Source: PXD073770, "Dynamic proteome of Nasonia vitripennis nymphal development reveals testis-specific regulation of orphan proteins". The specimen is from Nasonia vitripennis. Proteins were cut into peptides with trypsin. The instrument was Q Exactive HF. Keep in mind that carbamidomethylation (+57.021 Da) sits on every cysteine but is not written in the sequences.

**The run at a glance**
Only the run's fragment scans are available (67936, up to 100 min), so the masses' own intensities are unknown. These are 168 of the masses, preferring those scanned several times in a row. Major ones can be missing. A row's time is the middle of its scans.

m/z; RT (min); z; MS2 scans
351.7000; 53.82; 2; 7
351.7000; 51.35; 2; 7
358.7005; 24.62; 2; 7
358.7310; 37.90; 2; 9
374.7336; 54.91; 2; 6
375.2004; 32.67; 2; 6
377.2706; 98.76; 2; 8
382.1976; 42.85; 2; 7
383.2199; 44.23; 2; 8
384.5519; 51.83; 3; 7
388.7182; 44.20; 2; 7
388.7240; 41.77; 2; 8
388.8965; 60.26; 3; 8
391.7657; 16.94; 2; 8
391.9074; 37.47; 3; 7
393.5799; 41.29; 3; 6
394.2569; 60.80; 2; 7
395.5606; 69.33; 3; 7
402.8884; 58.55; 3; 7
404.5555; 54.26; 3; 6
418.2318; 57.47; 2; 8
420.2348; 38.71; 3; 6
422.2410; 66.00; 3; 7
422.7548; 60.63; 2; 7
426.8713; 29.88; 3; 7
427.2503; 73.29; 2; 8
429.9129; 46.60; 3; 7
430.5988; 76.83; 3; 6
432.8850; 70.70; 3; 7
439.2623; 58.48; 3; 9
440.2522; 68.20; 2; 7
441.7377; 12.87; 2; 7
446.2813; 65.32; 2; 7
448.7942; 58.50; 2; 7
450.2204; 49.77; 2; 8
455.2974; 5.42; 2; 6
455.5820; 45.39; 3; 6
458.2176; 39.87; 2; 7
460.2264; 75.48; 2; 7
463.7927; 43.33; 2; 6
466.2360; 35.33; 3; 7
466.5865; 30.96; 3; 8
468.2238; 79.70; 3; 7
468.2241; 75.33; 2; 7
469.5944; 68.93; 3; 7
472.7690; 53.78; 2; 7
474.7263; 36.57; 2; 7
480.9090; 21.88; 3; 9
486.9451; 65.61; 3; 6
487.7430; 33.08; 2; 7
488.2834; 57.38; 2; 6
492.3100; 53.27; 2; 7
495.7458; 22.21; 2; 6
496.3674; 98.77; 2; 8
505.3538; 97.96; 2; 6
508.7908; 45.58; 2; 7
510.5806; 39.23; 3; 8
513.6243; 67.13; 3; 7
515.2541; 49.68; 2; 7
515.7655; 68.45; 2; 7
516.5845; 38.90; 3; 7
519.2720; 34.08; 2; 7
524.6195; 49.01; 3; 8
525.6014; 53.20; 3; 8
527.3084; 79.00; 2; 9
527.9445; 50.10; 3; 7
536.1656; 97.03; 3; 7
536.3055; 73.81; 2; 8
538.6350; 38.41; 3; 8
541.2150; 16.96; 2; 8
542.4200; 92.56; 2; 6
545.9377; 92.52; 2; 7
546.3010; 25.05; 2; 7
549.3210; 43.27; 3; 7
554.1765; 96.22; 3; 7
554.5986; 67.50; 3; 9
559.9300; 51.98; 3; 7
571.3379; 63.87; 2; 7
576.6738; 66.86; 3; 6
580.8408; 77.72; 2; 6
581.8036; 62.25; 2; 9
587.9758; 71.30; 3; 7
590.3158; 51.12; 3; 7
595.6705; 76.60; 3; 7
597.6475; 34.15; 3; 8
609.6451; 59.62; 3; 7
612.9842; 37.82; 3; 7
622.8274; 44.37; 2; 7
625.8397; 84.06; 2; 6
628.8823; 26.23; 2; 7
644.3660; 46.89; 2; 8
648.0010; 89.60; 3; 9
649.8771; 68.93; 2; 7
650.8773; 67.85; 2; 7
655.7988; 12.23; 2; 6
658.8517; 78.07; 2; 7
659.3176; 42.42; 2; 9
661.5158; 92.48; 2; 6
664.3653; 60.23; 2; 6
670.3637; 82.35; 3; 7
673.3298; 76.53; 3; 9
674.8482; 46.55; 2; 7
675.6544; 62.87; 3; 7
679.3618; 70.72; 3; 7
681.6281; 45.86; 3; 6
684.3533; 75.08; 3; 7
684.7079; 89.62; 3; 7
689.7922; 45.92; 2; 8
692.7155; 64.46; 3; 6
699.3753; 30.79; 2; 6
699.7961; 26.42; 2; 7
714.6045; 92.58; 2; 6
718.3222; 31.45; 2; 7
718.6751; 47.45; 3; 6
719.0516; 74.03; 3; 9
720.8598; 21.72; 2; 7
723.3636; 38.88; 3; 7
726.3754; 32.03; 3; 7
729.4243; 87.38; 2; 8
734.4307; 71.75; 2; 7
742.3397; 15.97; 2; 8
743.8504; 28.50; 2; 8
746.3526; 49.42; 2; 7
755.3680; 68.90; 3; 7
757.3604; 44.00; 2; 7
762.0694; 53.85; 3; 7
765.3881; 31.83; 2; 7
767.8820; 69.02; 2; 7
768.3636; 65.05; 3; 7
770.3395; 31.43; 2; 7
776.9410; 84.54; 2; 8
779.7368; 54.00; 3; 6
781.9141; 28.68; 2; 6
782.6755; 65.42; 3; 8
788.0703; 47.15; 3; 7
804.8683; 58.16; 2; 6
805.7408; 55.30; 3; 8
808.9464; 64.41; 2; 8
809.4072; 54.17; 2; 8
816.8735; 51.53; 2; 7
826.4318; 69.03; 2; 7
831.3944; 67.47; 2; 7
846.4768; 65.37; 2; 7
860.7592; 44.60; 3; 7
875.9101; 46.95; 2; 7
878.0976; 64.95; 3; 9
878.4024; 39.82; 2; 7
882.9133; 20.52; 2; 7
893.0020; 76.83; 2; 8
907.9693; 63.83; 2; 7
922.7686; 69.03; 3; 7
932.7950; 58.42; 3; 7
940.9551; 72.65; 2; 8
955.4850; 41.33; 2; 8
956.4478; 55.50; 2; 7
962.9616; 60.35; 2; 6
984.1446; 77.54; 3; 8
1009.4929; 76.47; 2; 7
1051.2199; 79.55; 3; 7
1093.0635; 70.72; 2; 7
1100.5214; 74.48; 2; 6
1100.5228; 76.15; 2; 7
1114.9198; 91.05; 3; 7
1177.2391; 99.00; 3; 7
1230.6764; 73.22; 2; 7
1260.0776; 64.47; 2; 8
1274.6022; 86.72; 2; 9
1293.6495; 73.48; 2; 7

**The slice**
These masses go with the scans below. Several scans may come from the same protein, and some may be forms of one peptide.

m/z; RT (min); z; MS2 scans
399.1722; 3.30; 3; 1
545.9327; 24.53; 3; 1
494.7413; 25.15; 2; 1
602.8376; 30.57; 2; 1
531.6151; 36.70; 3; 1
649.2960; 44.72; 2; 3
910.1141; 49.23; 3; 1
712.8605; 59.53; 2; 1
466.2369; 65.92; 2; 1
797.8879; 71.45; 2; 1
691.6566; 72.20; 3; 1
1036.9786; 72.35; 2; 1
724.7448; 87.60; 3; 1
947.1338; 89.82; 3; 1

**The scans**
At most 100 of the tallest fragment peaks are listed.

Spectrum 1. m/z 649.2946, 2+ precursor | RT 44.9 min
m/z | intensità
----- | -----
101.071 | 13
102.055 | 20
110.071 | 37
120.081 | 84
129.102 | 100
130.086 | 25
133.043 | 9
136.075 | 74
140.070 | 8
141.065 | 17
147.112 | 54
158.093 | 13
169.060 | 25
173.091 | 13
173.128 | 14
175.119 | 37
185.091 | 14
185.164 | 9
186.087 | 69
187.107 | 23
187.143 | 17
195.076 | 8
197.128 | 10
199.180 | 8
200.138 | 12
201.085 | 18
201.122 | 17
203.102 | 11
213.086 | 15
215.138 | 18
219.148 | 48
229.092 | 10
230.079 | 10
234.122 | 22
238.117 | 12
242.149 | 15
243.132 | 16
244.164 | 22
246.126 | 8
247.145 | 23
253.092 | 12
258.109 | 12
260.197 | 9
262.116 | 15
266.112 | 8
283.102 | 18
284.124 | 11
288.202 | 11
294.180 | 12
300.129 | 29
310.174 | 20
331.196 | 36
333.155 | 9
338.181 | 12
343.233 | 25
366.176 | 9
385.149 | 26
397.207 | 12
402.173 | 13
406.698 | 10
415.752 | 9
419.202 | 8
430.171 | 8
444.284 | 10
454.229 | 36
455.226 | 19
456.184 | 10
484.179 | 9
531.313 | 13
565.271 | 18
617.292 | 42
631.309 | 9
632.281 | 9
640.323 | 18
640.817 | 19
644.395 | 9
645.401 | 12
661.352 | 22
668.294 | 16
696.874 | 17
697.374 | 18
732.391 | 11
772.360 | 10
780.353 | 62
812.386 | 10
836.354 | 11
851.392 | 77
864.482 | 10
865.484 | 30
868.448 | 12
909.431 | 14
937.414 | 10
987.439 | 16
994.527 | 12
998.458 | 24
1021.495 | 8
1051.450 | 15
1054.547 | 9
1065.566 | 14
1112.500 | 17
Identified fragments: y1 = 147.112 | y2 = 310.174 | y3 = 397.207 | y4 = 454.229 | y5 = 617.292 | y6 = 780.353 | y7 = 851.392 | y8 = 998.458 | y9 = 1112.500 | b2 = 186.087 | b3 = 300.129 | y1-H2O = 129.102 | y1-NH3 = 130.086 | b2-NH3 = 169.060 | b3-NH3 = 283.102 | b4-NH3 = 430.171 | a2 = 158.093 | int. NFA = 333.155 | immonium F = 120.081 | immonium Y = 136.075
Interpretation: ANNFAYYGSYK
Est. probability: 0.99
Protein: Glucose-6-phosphate 1-dehydrogenase (A0A7M7GDQ2)
Probably mixed in: ETAEGYLSTPVK (2+), giving y3 = 343.233 | y5 = 531.313 | y6 = 644.395 | y8 = 864.482

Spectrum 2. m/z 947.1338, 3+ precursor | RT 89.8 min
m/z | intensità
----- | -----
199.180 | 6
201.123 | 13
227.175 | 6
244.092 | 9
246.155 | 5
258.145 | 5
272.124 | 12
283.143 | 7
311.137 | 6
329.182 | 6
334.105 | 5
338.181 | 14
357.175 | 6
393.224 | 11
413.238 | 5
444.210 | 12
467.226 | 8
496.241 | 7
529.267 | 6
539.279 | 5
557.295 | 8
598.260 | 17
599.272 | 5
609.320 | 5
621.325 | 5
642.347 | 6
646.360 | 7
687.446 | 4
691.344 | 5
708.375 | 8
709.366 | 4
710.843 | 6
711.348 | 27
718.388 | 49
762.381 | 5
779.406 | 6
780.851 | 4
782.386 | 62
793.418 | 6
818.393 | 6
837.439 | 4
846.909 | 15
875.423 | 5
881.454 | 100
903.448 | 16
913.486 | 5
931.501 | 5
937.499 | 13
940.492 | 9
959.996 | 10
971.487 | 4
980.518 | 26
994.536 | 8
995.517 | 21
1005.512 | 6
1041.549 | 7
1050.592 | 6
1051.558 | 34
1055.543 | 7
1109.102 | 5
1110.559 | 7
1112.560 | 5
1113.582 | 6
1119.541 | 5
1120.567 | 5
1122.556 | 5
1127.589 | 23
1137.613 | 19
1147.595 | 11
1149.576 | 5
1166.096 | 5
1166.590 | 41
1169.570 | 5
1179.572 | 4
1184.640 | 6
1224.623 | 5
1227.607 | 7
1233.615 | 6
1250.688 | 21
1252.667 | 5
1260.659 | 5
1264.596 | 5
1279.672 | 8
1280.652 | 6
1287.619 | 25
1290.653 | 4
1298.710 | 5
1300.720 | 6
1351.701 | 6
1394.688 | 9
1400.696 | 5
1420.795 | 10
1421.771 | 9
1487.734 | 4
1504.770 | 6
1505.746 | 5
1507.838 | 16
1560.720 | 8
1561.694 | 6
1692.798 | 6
Identified fragments: y2 = 338.181 | y3 = 467.226 | y4 = 598.260 | y5 = 711.348 | y6 = 782.386 | y7 = 881.454 | y8 = 994.536 | y9 = 1051.558 | y10 = 1166.590 | y11 = 1279.672 | y12 = 1394.688 | b5 = 646.360 | b6 = 793.418 | b7 = 940.492 | b8 = 1041.549 | b10 = 1227.607 | b13 = 1560.720 | b13²⁺ = 780.851 | y10-NH3 = 1149.576 | b20-H2O²⁺ = 1112.560 | int. SMD = 334.105
Interpretation: FKELQFFTGESMDIDGLVALMEYR
Est. probability: 0.90
Protein: Translationally-controlled tumor protein homolog (100118434, A0A7M7H9E7)
Probably mixed in: YFLGNLASGGAAGATSLCFVYPLDFAR (3+), giving y2 = 246.155 | b2 = 311.137 | y3 = 393.224 | b6 = 708.375 | y6 = 718.388 | b7 = 779.406 | y8 = 980.518 | b12 = 1122.556 | y9 = 1127.589 | b13 = 1179.572 | y10 = 1287.619 | y11 = 1400.696 | y12 = 1487.734

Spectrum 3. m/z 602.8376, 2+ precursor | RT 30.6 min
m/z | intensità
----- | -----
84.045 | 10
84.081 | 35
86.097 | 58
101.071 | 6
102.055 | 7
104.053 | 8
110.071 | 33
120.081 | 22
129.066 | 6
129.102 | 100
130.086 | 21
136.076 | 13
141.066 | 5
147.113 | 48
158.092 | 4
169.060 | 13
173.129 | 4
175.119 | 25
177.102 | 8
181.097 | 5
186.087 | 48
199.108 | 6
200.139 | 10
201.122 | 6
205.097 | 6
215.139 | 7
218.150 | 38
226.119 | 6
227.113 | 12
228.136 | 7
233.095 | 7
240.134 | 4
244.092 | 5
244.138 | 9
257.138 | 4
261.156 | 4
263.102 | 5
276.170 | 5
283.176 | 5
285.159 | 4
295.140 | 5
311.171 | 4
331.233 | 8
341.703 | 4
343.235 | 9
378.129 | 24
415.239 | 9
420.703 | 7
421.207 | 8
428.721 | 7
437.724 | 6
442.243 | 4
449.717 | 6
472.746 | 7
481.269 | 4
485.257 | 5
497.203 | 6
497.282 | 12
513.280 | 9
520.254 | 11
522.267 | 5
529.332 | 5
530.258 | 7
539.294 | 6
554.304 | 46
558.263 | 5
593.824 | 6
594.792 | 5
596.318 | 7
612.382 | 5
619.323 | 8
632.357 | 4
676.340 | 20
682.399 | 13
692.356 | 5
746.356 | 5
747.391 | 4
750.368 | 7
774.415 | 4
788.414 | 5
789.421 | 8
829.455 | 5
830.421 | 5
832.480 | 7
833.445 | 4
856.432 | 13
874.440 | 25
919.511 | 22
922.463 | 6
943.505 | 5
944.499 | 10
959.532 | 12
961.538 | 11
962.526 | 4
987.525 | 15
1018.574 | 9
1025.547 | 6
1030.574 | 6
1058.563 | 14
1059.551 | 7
Identified fragments: y1 = 147.113 | y2 = 218.150 | y3 = 331.233 | y5 = 529.332 | y9 = 961.538 | y9²⁺ = 481.269 | b2 = 244.138 | b6 = 676.340 | b8 = 874.440 | b8²⁺ = 437.724 | b9 = 987.525 | b10 = 1058.563 | y1-H2O = 129.102 | y1-NH3 = 130.086 | y2-H2O = 200.139 | y2-NH3 = 201.122 | y9-NH3 = 944.499 | b2-NH3 = 227.113 | b8-H2O = 856.432 | b8-H2O²⁺ = 428.721 | b9-H2O²⁺ = 485.257 | a9 = 959.532 | int. RPST = 442.243 | int. PSTFP = 530.258 | immonium K-NH3 = 84.081 | immonium L/I = 86.097 | immonium F = 120.081
Interpretation: SRPSTFPTIAK
Est. probability: 0.99
Protein: Protein phosphatase methylesterase 1 (116415689, A0A7M7QTY1)

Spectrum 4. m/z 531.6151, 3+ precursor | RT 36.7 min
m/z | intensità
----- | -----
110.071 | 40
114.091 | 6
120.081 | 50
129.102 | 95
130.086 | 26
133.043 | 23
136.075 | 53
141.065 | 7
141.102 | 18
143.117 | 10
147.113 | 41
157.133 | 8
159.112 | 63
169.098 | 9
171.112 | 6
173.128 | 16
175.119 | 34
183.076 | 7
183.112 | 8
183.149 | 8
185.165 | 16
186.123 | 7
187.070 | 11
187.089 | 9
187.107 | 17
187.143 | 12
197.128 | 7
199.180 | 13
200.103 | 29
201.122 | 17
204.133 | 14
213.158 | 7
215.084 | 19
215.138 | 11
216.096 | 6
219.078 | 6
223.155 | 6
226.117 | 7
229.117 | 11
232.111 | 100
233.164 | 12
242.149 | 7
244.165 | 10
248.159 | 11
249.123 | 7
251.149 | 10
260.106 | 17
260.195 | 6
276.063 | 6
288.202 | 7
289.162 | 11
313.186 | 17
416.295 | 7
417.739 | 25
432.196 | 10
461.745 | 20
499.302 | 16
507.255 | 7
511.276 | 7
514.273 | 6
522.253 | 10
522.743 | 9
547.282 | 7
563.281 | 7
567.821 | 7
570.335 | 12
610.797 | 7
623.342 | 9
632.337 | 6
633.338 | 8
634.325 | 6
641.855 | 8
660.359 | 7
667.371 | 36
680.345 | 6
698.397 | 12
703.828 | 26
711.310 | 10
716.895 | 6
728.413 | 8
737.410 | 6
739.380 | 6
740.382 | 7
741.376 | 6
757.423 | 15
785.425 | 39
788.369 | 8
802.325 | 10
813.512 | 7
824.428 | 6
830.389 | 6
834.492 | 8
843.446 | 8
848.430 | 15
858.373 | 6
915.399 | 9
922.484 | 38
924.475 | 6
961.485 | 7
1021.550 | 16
Identified fragments: y1 = 175.119 | y2 = 288.202 | y4 = 499.302 | y5 = 570.335 | y6 = 698.397 | y7 = 785.425 | y8 = 922.484 | y8²⁺ = 461.745 | y9 = 1021.550 | y9²⁺ = 511.276 | y10²⁺ = 567.821 | y12²⁺ = 667.371 | y13²⁺ = 716.895 | b2 = 260.106 | y11-NH3²⁺ = 623.342 | a1 = 133.043 | a2 = 232.111 | int. AQI = 313.186 | immonium H = 110.071
Interpretation: CVAQIVHSQAPNIR
Est. probability: 0.99
Protein: SEC7 domain-containing protein (A0A7M7IVV6)

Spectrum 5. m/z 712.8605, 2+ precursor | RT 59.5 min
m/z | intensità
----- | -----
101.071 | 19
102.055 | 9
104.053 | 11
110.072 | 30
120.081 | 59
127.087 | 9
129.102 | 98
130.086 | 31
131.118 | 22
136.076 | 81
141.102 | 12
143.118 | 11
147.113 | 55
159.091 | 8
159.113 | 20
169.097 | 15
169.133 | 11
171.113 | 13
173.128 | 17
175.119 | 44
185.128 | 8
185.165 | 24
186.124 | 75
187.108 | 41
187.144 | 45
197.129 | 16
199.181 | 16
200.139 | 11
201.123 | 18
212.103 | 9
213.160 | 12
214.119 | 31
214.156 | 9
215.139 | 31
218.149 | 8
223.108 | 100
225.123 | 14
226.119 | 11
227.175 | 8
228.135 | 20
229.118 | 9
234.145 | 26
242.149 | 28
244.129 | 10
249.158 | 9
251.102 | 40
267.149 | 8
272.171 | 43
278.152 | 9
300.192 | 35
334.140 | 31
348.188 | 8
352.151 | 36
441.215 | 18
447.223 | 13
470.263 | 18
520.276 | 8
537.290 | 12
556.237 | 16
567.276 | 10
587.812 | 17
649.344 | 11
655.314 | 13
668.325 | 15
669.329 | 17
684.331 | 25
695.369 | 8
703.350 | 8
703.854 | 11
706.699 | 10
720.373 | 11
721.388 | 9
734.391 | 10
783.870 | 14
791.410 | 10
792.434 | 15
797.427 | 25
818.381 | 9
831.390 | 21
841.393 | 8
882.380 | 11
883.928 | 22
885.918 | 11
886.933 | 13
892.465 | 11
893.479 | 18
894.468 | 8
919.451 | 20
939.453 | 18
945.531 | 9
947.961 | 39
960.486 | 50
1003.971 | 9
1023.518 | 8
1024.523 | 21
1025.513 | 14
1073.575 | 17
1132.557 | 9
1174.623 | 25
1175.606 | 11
Identified fragments: y1 = 147.113 | y2 = 278.152 | y3 = 441.215 | y4 = 556.237 | y5 = 684.331 | y6 = 797.427 | y7 = 960.486 | y8 = 1073.575 | y8²⁺ = 537.290 | y9 = 1174.623 | y9²⁺ = 587.812 | b2 = 251.102 | b3 = 352.151 | y1-H2O = 129.102 | y1-NH3 = 130.086 | b3-H2O = 334.140 | b4-H2O = 447.223 | a2 = 223.108 | p-H2O²⁺ = 703.854 | int. YLKD = 520.276 | immonium M = 104.053 | immonium Y = 136.076
Interpretation: SYTLYLKDYMK
Est. probability: 0.99
Protein: Translationally-controlled tumor protein homolog (100118434, A0A7M7H9E7)

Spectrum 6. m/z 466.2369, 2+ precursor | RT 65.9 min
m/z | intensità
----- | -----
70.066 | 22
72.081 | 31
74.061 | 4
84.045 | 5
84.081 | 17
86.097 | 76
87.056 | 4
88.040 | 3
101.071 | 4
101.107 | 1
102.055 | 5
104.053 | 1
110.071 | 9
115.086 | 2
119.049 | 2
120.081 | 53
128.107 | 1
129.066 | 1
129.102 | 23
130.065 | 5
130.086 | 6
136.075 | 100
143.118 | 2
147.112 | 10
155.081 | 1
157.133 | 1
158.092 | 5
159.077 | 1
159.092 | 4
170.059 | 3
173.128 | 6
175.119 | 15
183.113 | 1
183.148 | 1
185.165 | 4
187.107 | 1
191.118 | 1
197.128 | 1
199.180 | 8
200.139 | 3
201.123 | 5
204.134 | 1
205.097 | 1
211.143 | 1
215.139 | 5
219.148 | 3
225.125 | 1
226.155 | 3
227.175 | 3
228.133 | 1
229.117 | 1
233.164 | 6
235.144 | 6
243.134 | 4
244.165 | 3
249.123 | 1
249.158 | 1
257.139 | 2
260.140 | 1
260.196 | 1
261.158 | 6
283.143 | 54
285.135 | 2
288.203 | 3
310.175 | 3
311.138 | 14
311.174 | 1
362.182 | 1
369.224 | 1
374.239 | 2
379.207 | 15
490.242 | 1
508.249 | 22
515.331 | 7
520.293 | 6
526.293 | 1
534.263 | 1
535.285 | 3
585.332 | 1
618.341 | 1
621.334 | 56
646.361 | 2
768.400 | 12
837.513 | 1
Identified fragments: y1 = 175.119 | y3 = 379.207 | y4 = 508.249 | y5 = 621.334 | y5²⁺ = 311.174 | y6 = 768.400 | b2 = 311.138 | y1-NH3 = 158.092 | y3-NH3 = 362.182 | y4-H2O = 490.242 | a2 = 283.143 | int. GF = 205.097 | int. LE-CO = 215.139 | int. LE-H2O = 225.125 | int. FL-CO = 233.164 | int. LE = 243.134 | int. FL = 261.158 | immonium E-H2O = 84.045 | immonium L/I = 86.097 | immonium E = 102.055 | immonium F = 120.081 | immonium Y = 136.075
Interpretation: YFLEGFR
Est. probability: 0.99
Protein: SEC7 domain-containing protein (A0A7M7IVV6)

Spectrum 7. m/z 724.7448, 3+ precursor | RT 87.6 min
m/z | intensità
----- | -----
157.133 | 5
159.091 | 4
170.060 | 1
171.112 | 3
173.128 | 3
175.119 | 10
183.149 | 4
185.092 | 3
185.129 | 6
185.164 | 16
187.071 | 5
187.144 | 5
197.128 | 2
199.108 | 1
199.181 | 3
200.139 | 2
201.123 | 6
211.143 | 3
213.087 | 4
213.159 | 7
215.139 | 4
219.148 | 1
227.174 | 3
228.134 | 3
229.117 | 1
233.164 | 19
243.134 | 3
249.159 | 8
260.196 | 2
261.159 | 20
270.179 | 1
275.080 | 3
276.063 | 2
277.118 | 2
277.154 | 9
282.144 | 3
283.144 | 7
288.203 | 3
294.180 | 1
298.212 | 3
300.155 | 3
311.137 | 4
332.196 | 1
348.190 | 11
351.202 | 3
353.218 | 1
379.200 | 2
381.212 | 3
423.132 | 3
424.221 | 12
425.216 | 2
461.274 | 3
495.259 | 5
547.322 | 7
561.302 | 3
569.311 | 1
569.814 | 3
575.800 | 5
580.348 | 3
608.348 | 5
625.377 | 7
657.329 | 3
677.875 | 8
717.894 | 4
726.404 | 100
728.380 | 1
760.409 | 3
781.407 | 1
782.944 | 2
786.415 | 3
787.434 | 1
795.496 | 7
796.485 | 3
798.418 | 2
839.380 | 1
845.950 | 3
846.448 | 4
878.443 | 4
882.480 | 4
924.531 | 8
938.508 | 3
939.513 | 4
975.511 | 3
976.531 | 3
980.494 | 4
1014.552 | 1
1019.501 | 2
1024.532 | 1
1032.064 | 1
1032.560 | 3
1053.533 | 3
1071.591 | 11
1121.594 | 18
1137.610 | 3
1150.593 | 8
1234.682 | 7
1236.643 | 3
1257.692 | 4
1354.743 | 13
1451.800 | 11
Identified fragments: y1 = 175.119 | y2 = 288.203 | y5 = 625.377 | y8 = 924.531 | y9 = 1071.591 | y11 = 1257.692 | y12 = 1354.743 | y12²⁺ = 677.875 | y13 = 1451.800 | y13²⁺ = 726.404 | y14²⁺ = 782.944 | b2 = 261.159 | b3 = 424.221 | b5 = 608.348 | y13-NH3²⁺ = 717.894 | a2 = 233.164 | a5 = 580.348 | int. LA-CO = 157.133 | int. AV = 171.112 | int. VT-CO = 173.128 | int. LP-CO = 183.149 | int. PS = 185.092 | int. LA = 185.129 | int. VT = 201.123 | int. LP = 211.143 | int. YL-CO = 249.159 | int. FE = 277.118 | int. YL = 277.154 | int. PPS = 282.144 | int. FY-CO = 283.144 | int. LAL = 298.212 | int. EAV = 300.155 | int. FY = 311.137 | int. YLA = 348.190 | int. PPSV = 381.212 | int. YLAL = 461.274 | int. FYLA = 495.259
Interpretation: LFYLALPPSVFEAVTVHIR
Est. probability: 0.99
Protein: Glucose-6-phosphate 1-dehydrogenase (A0A7M7GDQ2)

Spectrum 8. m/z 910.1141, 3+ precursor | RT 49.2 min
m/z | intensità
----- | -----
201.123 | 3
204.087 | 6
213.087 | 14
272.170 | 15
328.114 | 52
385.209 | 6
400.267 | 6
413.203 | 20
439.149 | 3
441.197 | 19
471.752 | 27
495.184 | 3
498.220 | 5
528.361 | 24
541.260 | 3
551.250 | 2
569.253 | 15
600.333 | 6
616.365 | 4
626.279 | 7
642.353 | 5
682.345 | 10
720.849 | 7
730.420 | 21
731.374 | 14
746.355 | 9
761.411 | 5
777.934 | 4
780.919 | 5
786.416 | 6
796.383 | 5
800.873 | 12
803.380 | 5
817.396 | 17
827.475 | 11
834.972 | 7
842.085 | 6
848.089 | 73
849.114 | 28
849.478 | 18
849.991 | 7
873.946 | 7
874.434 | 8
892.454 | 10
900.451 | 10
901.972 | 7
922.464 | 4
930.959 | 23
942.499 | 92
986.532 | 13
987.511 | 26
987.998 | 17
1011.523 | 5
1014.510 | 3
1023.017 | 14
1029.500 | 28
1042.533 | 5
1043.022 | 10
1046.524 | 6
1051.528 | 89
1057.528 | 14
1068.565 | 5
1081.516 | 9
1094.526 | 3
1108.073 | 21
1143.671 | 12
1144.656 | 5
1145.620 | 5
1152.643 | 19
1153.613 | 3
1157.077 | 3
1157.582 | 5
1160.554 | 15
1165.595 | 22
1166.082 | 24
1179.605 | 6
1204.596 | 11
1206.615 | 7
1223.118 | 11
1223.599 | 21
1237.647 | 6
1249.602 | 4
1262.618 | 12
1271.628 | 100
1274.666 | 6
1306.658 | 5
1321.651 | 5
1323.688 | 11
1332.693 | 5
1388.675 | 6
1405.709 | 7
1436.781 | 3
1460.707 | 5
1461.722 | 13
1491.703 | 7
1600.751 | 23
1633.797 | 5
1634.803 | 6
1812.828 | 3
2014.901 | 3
Identified fragments: no ion series assigned
Interpretation: unassigned
Several fragments fit a peptide of similar m/z: GQPDDIGAINLGDEKFDPDSDKKPR (3+), giving y2 = 272.170 | y3 = 400.267 | y4 = 528.361 | b6 = 626.279 | y6 = 730.420 | y8 = 942.499 | y9 = 1057.528 | y10 = 1204.596 | y11 = 1332.693

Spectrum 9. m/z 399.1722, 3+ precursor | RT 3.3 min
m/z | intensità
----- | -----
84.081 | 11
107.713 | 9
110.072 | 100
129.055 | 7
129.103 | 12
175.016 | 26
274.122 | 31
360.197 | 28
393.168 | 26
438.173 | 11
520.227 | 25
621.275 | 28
Identified fragments: y3 = 360.197 | y4 = 520.227 | y5 = 621.275 | b4 = 438.173 | p-H2O³⁺ = 393.168 | immonium H = 110.072
Interpretation: HENGHTCANR
Est. probability: 0.90
Protein: Glucose-6-phosphate 1-dehydrogenase (A0A7M7GDQ2)

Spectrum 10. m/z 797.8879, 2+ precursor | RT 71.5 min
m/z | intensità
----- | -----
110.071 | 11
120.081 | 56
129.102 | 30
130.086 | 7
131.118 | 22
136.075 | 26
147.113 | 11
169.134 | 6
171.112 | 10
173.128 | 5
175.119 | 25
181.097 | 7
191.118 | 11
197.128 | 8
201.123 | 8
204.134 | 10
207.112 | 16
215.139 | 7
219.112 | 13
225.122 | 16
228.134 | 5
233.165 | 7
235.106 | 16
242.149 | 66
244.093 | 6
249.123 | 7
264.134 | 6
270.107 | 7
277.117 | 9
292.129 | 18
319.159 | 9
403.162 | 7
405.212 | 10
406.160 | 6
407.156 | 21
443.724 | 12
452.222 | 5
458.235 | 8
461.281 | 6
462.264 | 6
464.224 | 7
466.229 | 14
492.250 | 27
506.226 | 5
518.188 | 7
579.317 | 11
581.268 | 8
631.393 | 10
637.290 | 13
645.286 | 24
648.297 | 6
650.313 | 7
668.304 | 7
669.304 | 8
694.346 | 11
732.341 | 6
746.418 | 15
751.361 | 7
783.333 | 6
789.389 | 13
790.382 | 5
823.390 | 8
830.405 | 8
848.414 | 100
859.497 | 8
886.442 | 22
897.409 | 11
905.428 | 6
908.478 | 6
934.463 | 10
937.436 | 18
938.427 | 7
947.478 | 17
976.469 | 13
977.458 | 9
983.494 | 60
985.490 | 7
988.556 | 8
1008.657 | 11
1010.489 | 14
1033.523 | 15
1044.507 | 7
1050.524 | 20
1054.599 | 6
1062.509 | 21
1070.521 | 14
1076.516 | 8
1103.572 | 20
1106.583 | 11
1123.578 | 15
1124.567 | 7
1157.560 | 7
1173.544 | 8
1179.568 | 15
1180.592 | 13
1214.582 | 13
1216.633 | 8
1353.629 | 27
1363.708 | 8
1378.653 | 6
Identified fragments: y1 = 147.113 | y2 = 204.134 | y3 = 319.159 | y4 = 466.229 | y5 = 579.317 | y6 = 694.346 | y7 = 751.361 | y8 = 848.414 | y9 = 947.478 | y10 = 1062.509 | y12 = 1353.629 | b2 = 242.149 | b3 = 405.212 | b5 = 648.297 | y1-H2O = 129.102 | y1-NH3 = 130.086 | y8-H2O = 830.405 | y10-H2O = 1044.507 | y11-NH3 = 1173.544 | y13-H2O²⁺ = 732.341 | b2-NH3 = 225.122 | int. PGD = 270.107 | int. YQD = 407.156 | int. YQDV = 506.226 | int. PGDIFD = 645.286 | immonium F = 120.081 | immonium Y = 136.075
Interpretation: IQYQDVPGDIFDGK
Est. probability: 0.99
Protein: Glucose-6-phosphate 1-dehydrogenase (A0A7M7GDQ2)

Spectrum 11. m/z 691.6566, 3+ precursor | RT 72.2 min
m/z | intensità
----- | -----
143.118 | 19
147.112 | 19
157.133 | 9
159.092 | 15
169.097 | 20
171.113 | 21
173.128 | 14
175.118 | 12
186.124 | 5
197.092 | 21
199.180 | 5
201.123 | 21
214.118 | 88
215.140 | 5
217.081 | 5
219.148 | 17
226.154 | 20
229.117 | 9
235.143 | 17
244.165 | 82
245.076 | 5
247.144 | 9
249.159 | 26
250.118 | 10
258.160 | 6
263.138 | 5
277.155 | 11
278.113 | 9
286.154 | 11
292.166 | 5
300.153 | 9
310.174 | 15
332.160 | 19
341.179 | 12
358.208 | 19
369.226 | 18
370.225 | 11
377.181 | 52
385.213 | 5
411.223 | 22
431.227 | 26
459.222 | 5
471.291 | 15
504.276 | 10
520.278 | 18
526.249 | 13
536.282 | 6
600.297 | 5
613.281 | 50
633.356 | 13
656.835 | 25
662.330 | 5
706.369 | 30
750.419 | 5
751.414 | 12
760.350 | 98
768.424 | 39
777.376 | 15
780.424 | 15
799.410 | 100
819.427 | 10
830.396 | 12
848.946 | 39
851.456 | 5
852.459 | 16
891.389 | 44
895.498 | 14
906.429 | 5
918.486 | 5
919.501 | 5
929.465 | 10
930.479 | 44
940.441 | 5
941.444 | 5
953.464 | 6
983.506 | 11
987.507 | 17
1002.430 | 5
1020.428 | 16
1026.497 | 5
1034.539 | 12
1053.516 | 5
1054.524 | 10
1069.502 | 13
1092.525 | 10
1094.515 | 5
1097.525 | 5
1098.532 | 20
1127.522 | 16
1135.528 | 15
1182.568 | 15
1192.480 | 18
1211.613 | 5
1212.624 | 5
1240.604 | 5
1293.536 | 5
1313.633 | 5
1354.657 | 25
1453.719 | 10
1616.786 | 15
Identified fragments: y1 = 147.112 | y2 = 310.174 | y3 = 411.223 | y4 = 526.249 | y5 = 613.281 | y6 = 760.350 | y7 = 891.389 | y8 = 1020.428 | y10 = 1192.480 | y11 = 1293.536 | b2 = 277.155 | b4 = 520.278 | b5 = 633.356 | b6 = 780.424 | b9 = 1053.516 | b10 = 1182.568 | y2-H2O = 292.166 | y8-H2O = 1002.430 | a2 = 249.159 | int. KDIF = 504.276
Interpretation: IYKDIFTGDEMFSDTYK
Est. probability: 0.99
Protein: Translationally-controlled tumor protein homolog (100118434, A0A7M7H9E7)
Probably mixed in: VNYVWVLCRDPAELNPK (3+), giving b2 = 214.118 | y2 = 244.165 | y3 = 358.208 | b3 = 377.181 | y4 = 471.291 | b5 = 662.330 | y7 = 768.424

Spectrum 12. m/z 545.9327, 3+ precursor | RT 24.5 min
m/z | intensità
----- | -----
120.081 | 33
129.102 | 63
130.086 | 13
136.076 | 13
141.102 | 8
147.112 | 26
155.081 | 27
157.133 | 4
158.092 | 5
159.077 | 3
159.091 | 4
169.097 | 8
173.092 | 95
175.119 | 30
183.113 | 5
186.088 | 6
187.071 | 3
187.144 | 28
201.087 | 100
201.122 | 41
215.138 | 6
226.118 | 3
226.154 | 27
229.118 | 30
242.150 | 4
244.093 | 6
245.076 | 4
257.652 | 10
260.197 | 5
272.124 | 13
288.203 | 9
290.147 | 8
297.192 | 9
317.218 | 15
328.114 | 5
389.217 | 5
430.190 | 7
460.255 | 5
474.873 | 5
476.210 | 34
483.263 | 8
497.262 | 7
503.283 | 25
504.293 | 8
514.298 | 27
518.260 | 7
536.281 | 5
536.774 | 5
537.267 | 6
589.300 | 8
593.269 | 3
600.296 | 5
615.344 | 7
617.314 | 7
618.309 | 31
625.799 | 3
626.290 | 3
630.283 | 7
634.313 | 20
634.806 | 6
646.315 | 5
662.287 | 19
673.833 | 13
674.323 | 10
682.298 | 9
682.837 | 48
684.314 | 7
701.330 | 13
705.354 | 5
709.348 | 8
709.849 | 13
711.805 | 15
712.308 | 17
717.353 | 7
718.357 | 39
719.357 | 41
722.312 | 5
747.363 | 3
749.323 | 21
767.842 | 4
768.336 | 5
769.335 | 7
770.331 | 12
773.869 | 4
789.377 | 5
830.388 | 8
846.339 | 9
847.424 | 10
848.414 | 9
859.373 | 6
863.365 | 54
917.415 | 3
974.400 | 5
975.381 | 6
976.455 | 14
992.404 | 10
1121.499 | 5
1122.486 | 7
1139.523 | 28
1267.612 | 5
Identified fragments: no ion series assigned
Interpretation: no confident match

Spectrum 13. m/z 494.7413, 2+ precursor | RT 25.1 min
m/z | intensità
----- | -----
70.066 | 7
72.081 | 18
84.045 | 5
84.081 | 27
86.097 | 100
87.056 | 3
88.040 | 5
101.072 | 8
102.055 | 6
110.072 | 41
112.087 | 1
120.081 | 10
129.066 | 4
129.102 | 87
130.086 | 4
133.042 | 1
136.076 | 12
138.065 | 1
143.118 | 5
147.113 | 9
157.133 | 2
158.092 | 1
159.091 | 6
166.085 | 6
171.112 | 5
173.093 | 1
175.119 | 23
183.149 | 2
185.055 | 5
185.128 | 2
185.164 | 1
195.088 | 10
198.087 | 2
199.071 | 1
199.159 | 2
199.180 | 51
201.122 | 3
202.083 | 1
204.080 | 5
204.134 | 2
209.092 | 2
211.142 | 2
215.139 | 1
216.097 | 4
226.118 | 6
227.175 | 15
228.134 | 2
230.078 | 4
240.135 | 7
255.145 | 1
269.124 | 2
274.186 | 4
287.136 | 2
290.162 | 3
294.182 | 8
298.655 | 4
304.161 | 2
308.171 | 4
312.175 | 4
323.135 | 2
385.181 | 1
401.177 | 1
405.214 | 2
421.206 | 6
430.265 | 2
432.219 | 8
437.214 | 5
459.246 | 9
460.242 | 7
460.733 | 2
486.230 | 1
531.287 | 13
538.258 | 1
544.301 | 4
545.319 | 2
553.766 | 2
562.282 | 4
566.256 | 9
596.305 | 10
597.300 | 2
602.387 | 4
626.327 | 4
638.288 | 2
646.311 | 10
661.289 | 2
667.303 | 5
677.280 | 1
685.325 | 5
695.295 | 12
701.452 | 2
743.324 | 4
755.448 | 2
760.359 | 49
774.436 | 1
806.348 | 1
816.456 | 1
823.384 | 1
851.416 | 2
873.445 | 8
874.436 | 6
Identified fragments: y1 = 166.085 | y2 = 294.182 | y7 = 851.416 | b2 = 195.088 | b3 = 308.171 | b4 = 437.214 | b5 = 566.256 | b6 = 695.295 | b7 = 823.384 | y3-H2O = 405.214 | b3-H2O = 290.162 | b6-H2O = 677.280 | a5 = 538.258 | a6 = 667.303 | p-NH3²⁺ = 486.230 | immonium E-H2O = 84.045 | immonium K-NH3 = 84.081 | immonium L/I = 86.097 | immonium E = 102.055 | immonium H = 110.072 | immonium F = 120.081
Interpretation: HGLEEEKF
Est. probability: 0.99
Protein: Translationally-controlled tumor protein homolog (100118434, A0A7M7H9E7)
Probably mixed in: ILNDVQER (2+), giving y1 = 175.119 | b2 = 227.175 | y2 = 304.161 | y3 = 432.219 | y4 = 531.287 | y5 = 646.311 | y6 = 760.359 | y7 = 873.445

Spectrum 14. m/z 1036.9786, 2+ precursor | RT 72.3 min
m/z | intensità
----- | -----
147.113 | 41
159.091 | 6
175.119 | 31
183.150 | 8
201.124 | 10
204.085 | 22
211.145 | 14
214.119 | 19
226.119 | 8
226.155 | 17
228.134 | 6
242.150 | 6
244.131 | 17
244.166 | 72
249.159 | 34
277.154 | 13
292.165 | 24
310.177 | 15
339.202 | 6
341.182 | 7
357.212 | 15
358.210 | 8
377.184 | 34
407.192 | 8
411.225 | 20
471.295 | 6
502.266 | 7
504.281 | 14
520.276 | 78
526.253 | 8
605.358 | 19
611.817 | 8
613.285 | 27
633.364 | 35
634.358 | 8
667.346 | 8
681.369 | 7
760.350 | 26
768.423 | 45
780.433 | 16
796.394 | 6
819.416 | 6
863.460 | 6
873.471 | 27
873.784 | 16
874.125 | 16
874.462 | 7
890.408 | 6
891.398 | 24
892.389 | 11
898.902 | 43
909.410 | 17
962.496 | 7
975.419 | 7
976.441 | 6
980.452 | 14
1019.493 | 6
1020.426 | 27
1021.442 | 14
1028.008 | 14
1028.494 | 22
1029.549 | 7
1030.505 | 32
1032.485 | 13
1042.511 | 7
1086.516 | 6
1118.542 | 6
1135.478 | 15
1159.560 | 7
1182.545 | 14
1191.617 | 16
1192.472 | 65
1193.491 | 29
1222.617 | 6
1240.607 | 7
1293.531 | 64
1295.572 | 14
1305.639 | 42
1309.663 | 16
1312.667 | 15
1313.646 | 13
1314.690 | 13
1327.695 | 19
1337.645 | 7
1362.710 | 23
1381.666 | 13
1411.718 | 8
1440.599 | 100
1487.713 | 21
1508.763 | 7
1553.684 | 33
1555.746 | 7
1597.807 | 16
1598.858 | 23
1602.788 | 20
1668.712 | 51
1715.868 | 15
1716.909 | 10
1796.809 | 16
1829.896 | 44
Same neutral mass as scan 11, in a different charge state and at about the same time. Shared peaks include scan 11's y3, y4, y5, y6, y7, y8, y10 and y11.
Identified fragments: y1 = 147.113 | y2 = 310.177 | y3 = 411.225 | y4 = 526.253 | y5 = 613.285 | y6 = 760.350 | y7 = 891.398 | y8 = 1020.426 | y9 = 1135.478 | y10 = 1192.472 | y11 = 1293.531 | y12 = 1440.599 | y13 = 1553.684 | y14 = 1668.712 | y15 = 1796.809 | y15²⁺ = 898.902 | y16²⁺ = 980.452 | b2 = 277.154 | b4 = 520.276 | b5 = 633.364 | b6 = 780.433 | y2-H2O = 292.165 | y15-NH3²⁺ = 890.408 | b4-H2O = 502.266 | b7-H2O = 863.460 | a2 = 249.159 | int. KD = 244.131 | int. KDI = 357.212 | int. YKD = 407.192 | int. KDIF = 504.281
Interpretation: IYKDIFTGDEMFSDTYK
Est. probability: 0.99
Protein: Translationally-controlled tumor protein homolog (100118434, A0A7M7H9E7)

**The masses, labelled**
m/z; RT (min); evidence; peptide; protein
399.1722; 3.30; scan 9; HENGHTCANR; Glucose-6-phosphate 1-dehydrogenase (A0A7M7GDQ2)
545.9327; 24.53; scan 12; unlabelled; -
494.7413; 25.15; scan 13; HGLEEEKF; Translationally-controlled tumor protein homolog (A0A7M7H9E7)
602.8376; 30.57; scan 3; SRPSTFPTIAK; Protein phosphatase methylesterase 1 (A0A7M7QTY1)
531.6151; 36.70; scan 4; CVAQIVHSQAPNIR; SEC7 domain-containing protein (A0A7M7IVV6)
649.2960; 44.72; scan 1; ANNFAYYGSYK; Glucose-6-phosphate 1-dehydrogenase (A0A7M7GDQ2)
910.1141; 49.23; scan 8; unlabelled; -
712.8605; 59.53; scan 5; SYTLYLKDYMK; Translationally-controlled tumor protein homolog (A0A7M7H9E7)
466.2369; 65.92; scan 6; YFLEGFR; SEC7 domain-containing protein (A0A7M7IVV6)
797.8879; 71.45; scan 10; IQYQDVPGDIFDGK; Glucose-6-phosphate 1-dehydrogenase (A0A7M7GDQ2)
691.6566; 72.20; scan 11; IYKDIFTGDEMFSDTYK; Translationally-controlled tumor protein homolog (A0A7M7H9E7)
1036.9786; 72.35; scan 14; IYKDIFTGDEMFSDTYK; Translationally-controlled tumor protein homolog (A0A7M7H9E7)
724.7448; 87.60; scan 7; LFYLALPPSVFEAVTVHIR; Glucose-6-phosphate 1-dehydrogenase (A0A7M7GDQ2)
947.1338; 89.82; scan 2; FKELQFFTGESMDIDGLVALMEYR; Translationally-controlled tumor protein homolog (A0A7M7H9E7)

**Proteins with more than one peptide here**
- Scans 1, 7, 9 and 10: 4 peptides of Glucose-6-phosphate 1-dehydrogenase (A0A7M7GDQ2). These scans cover residues 148-176, 393-406 and 520-530 of its 536 residues.
- Scans 2, 5, 11, 13 and 14: 4 peptides of Translationally-controlled tumor protein homolog (100118434, A0A7M7H9E7). These scans cover residues 3-19, 85-95, 127-150 and 165-172 of its 172 residues.
- Scans 4 and 6: 2 peptides of SEC7 domain-containing protein (A0A7M7IVV6). These scans cover residues 771-777 and 1240-1253 of its 1819 residues.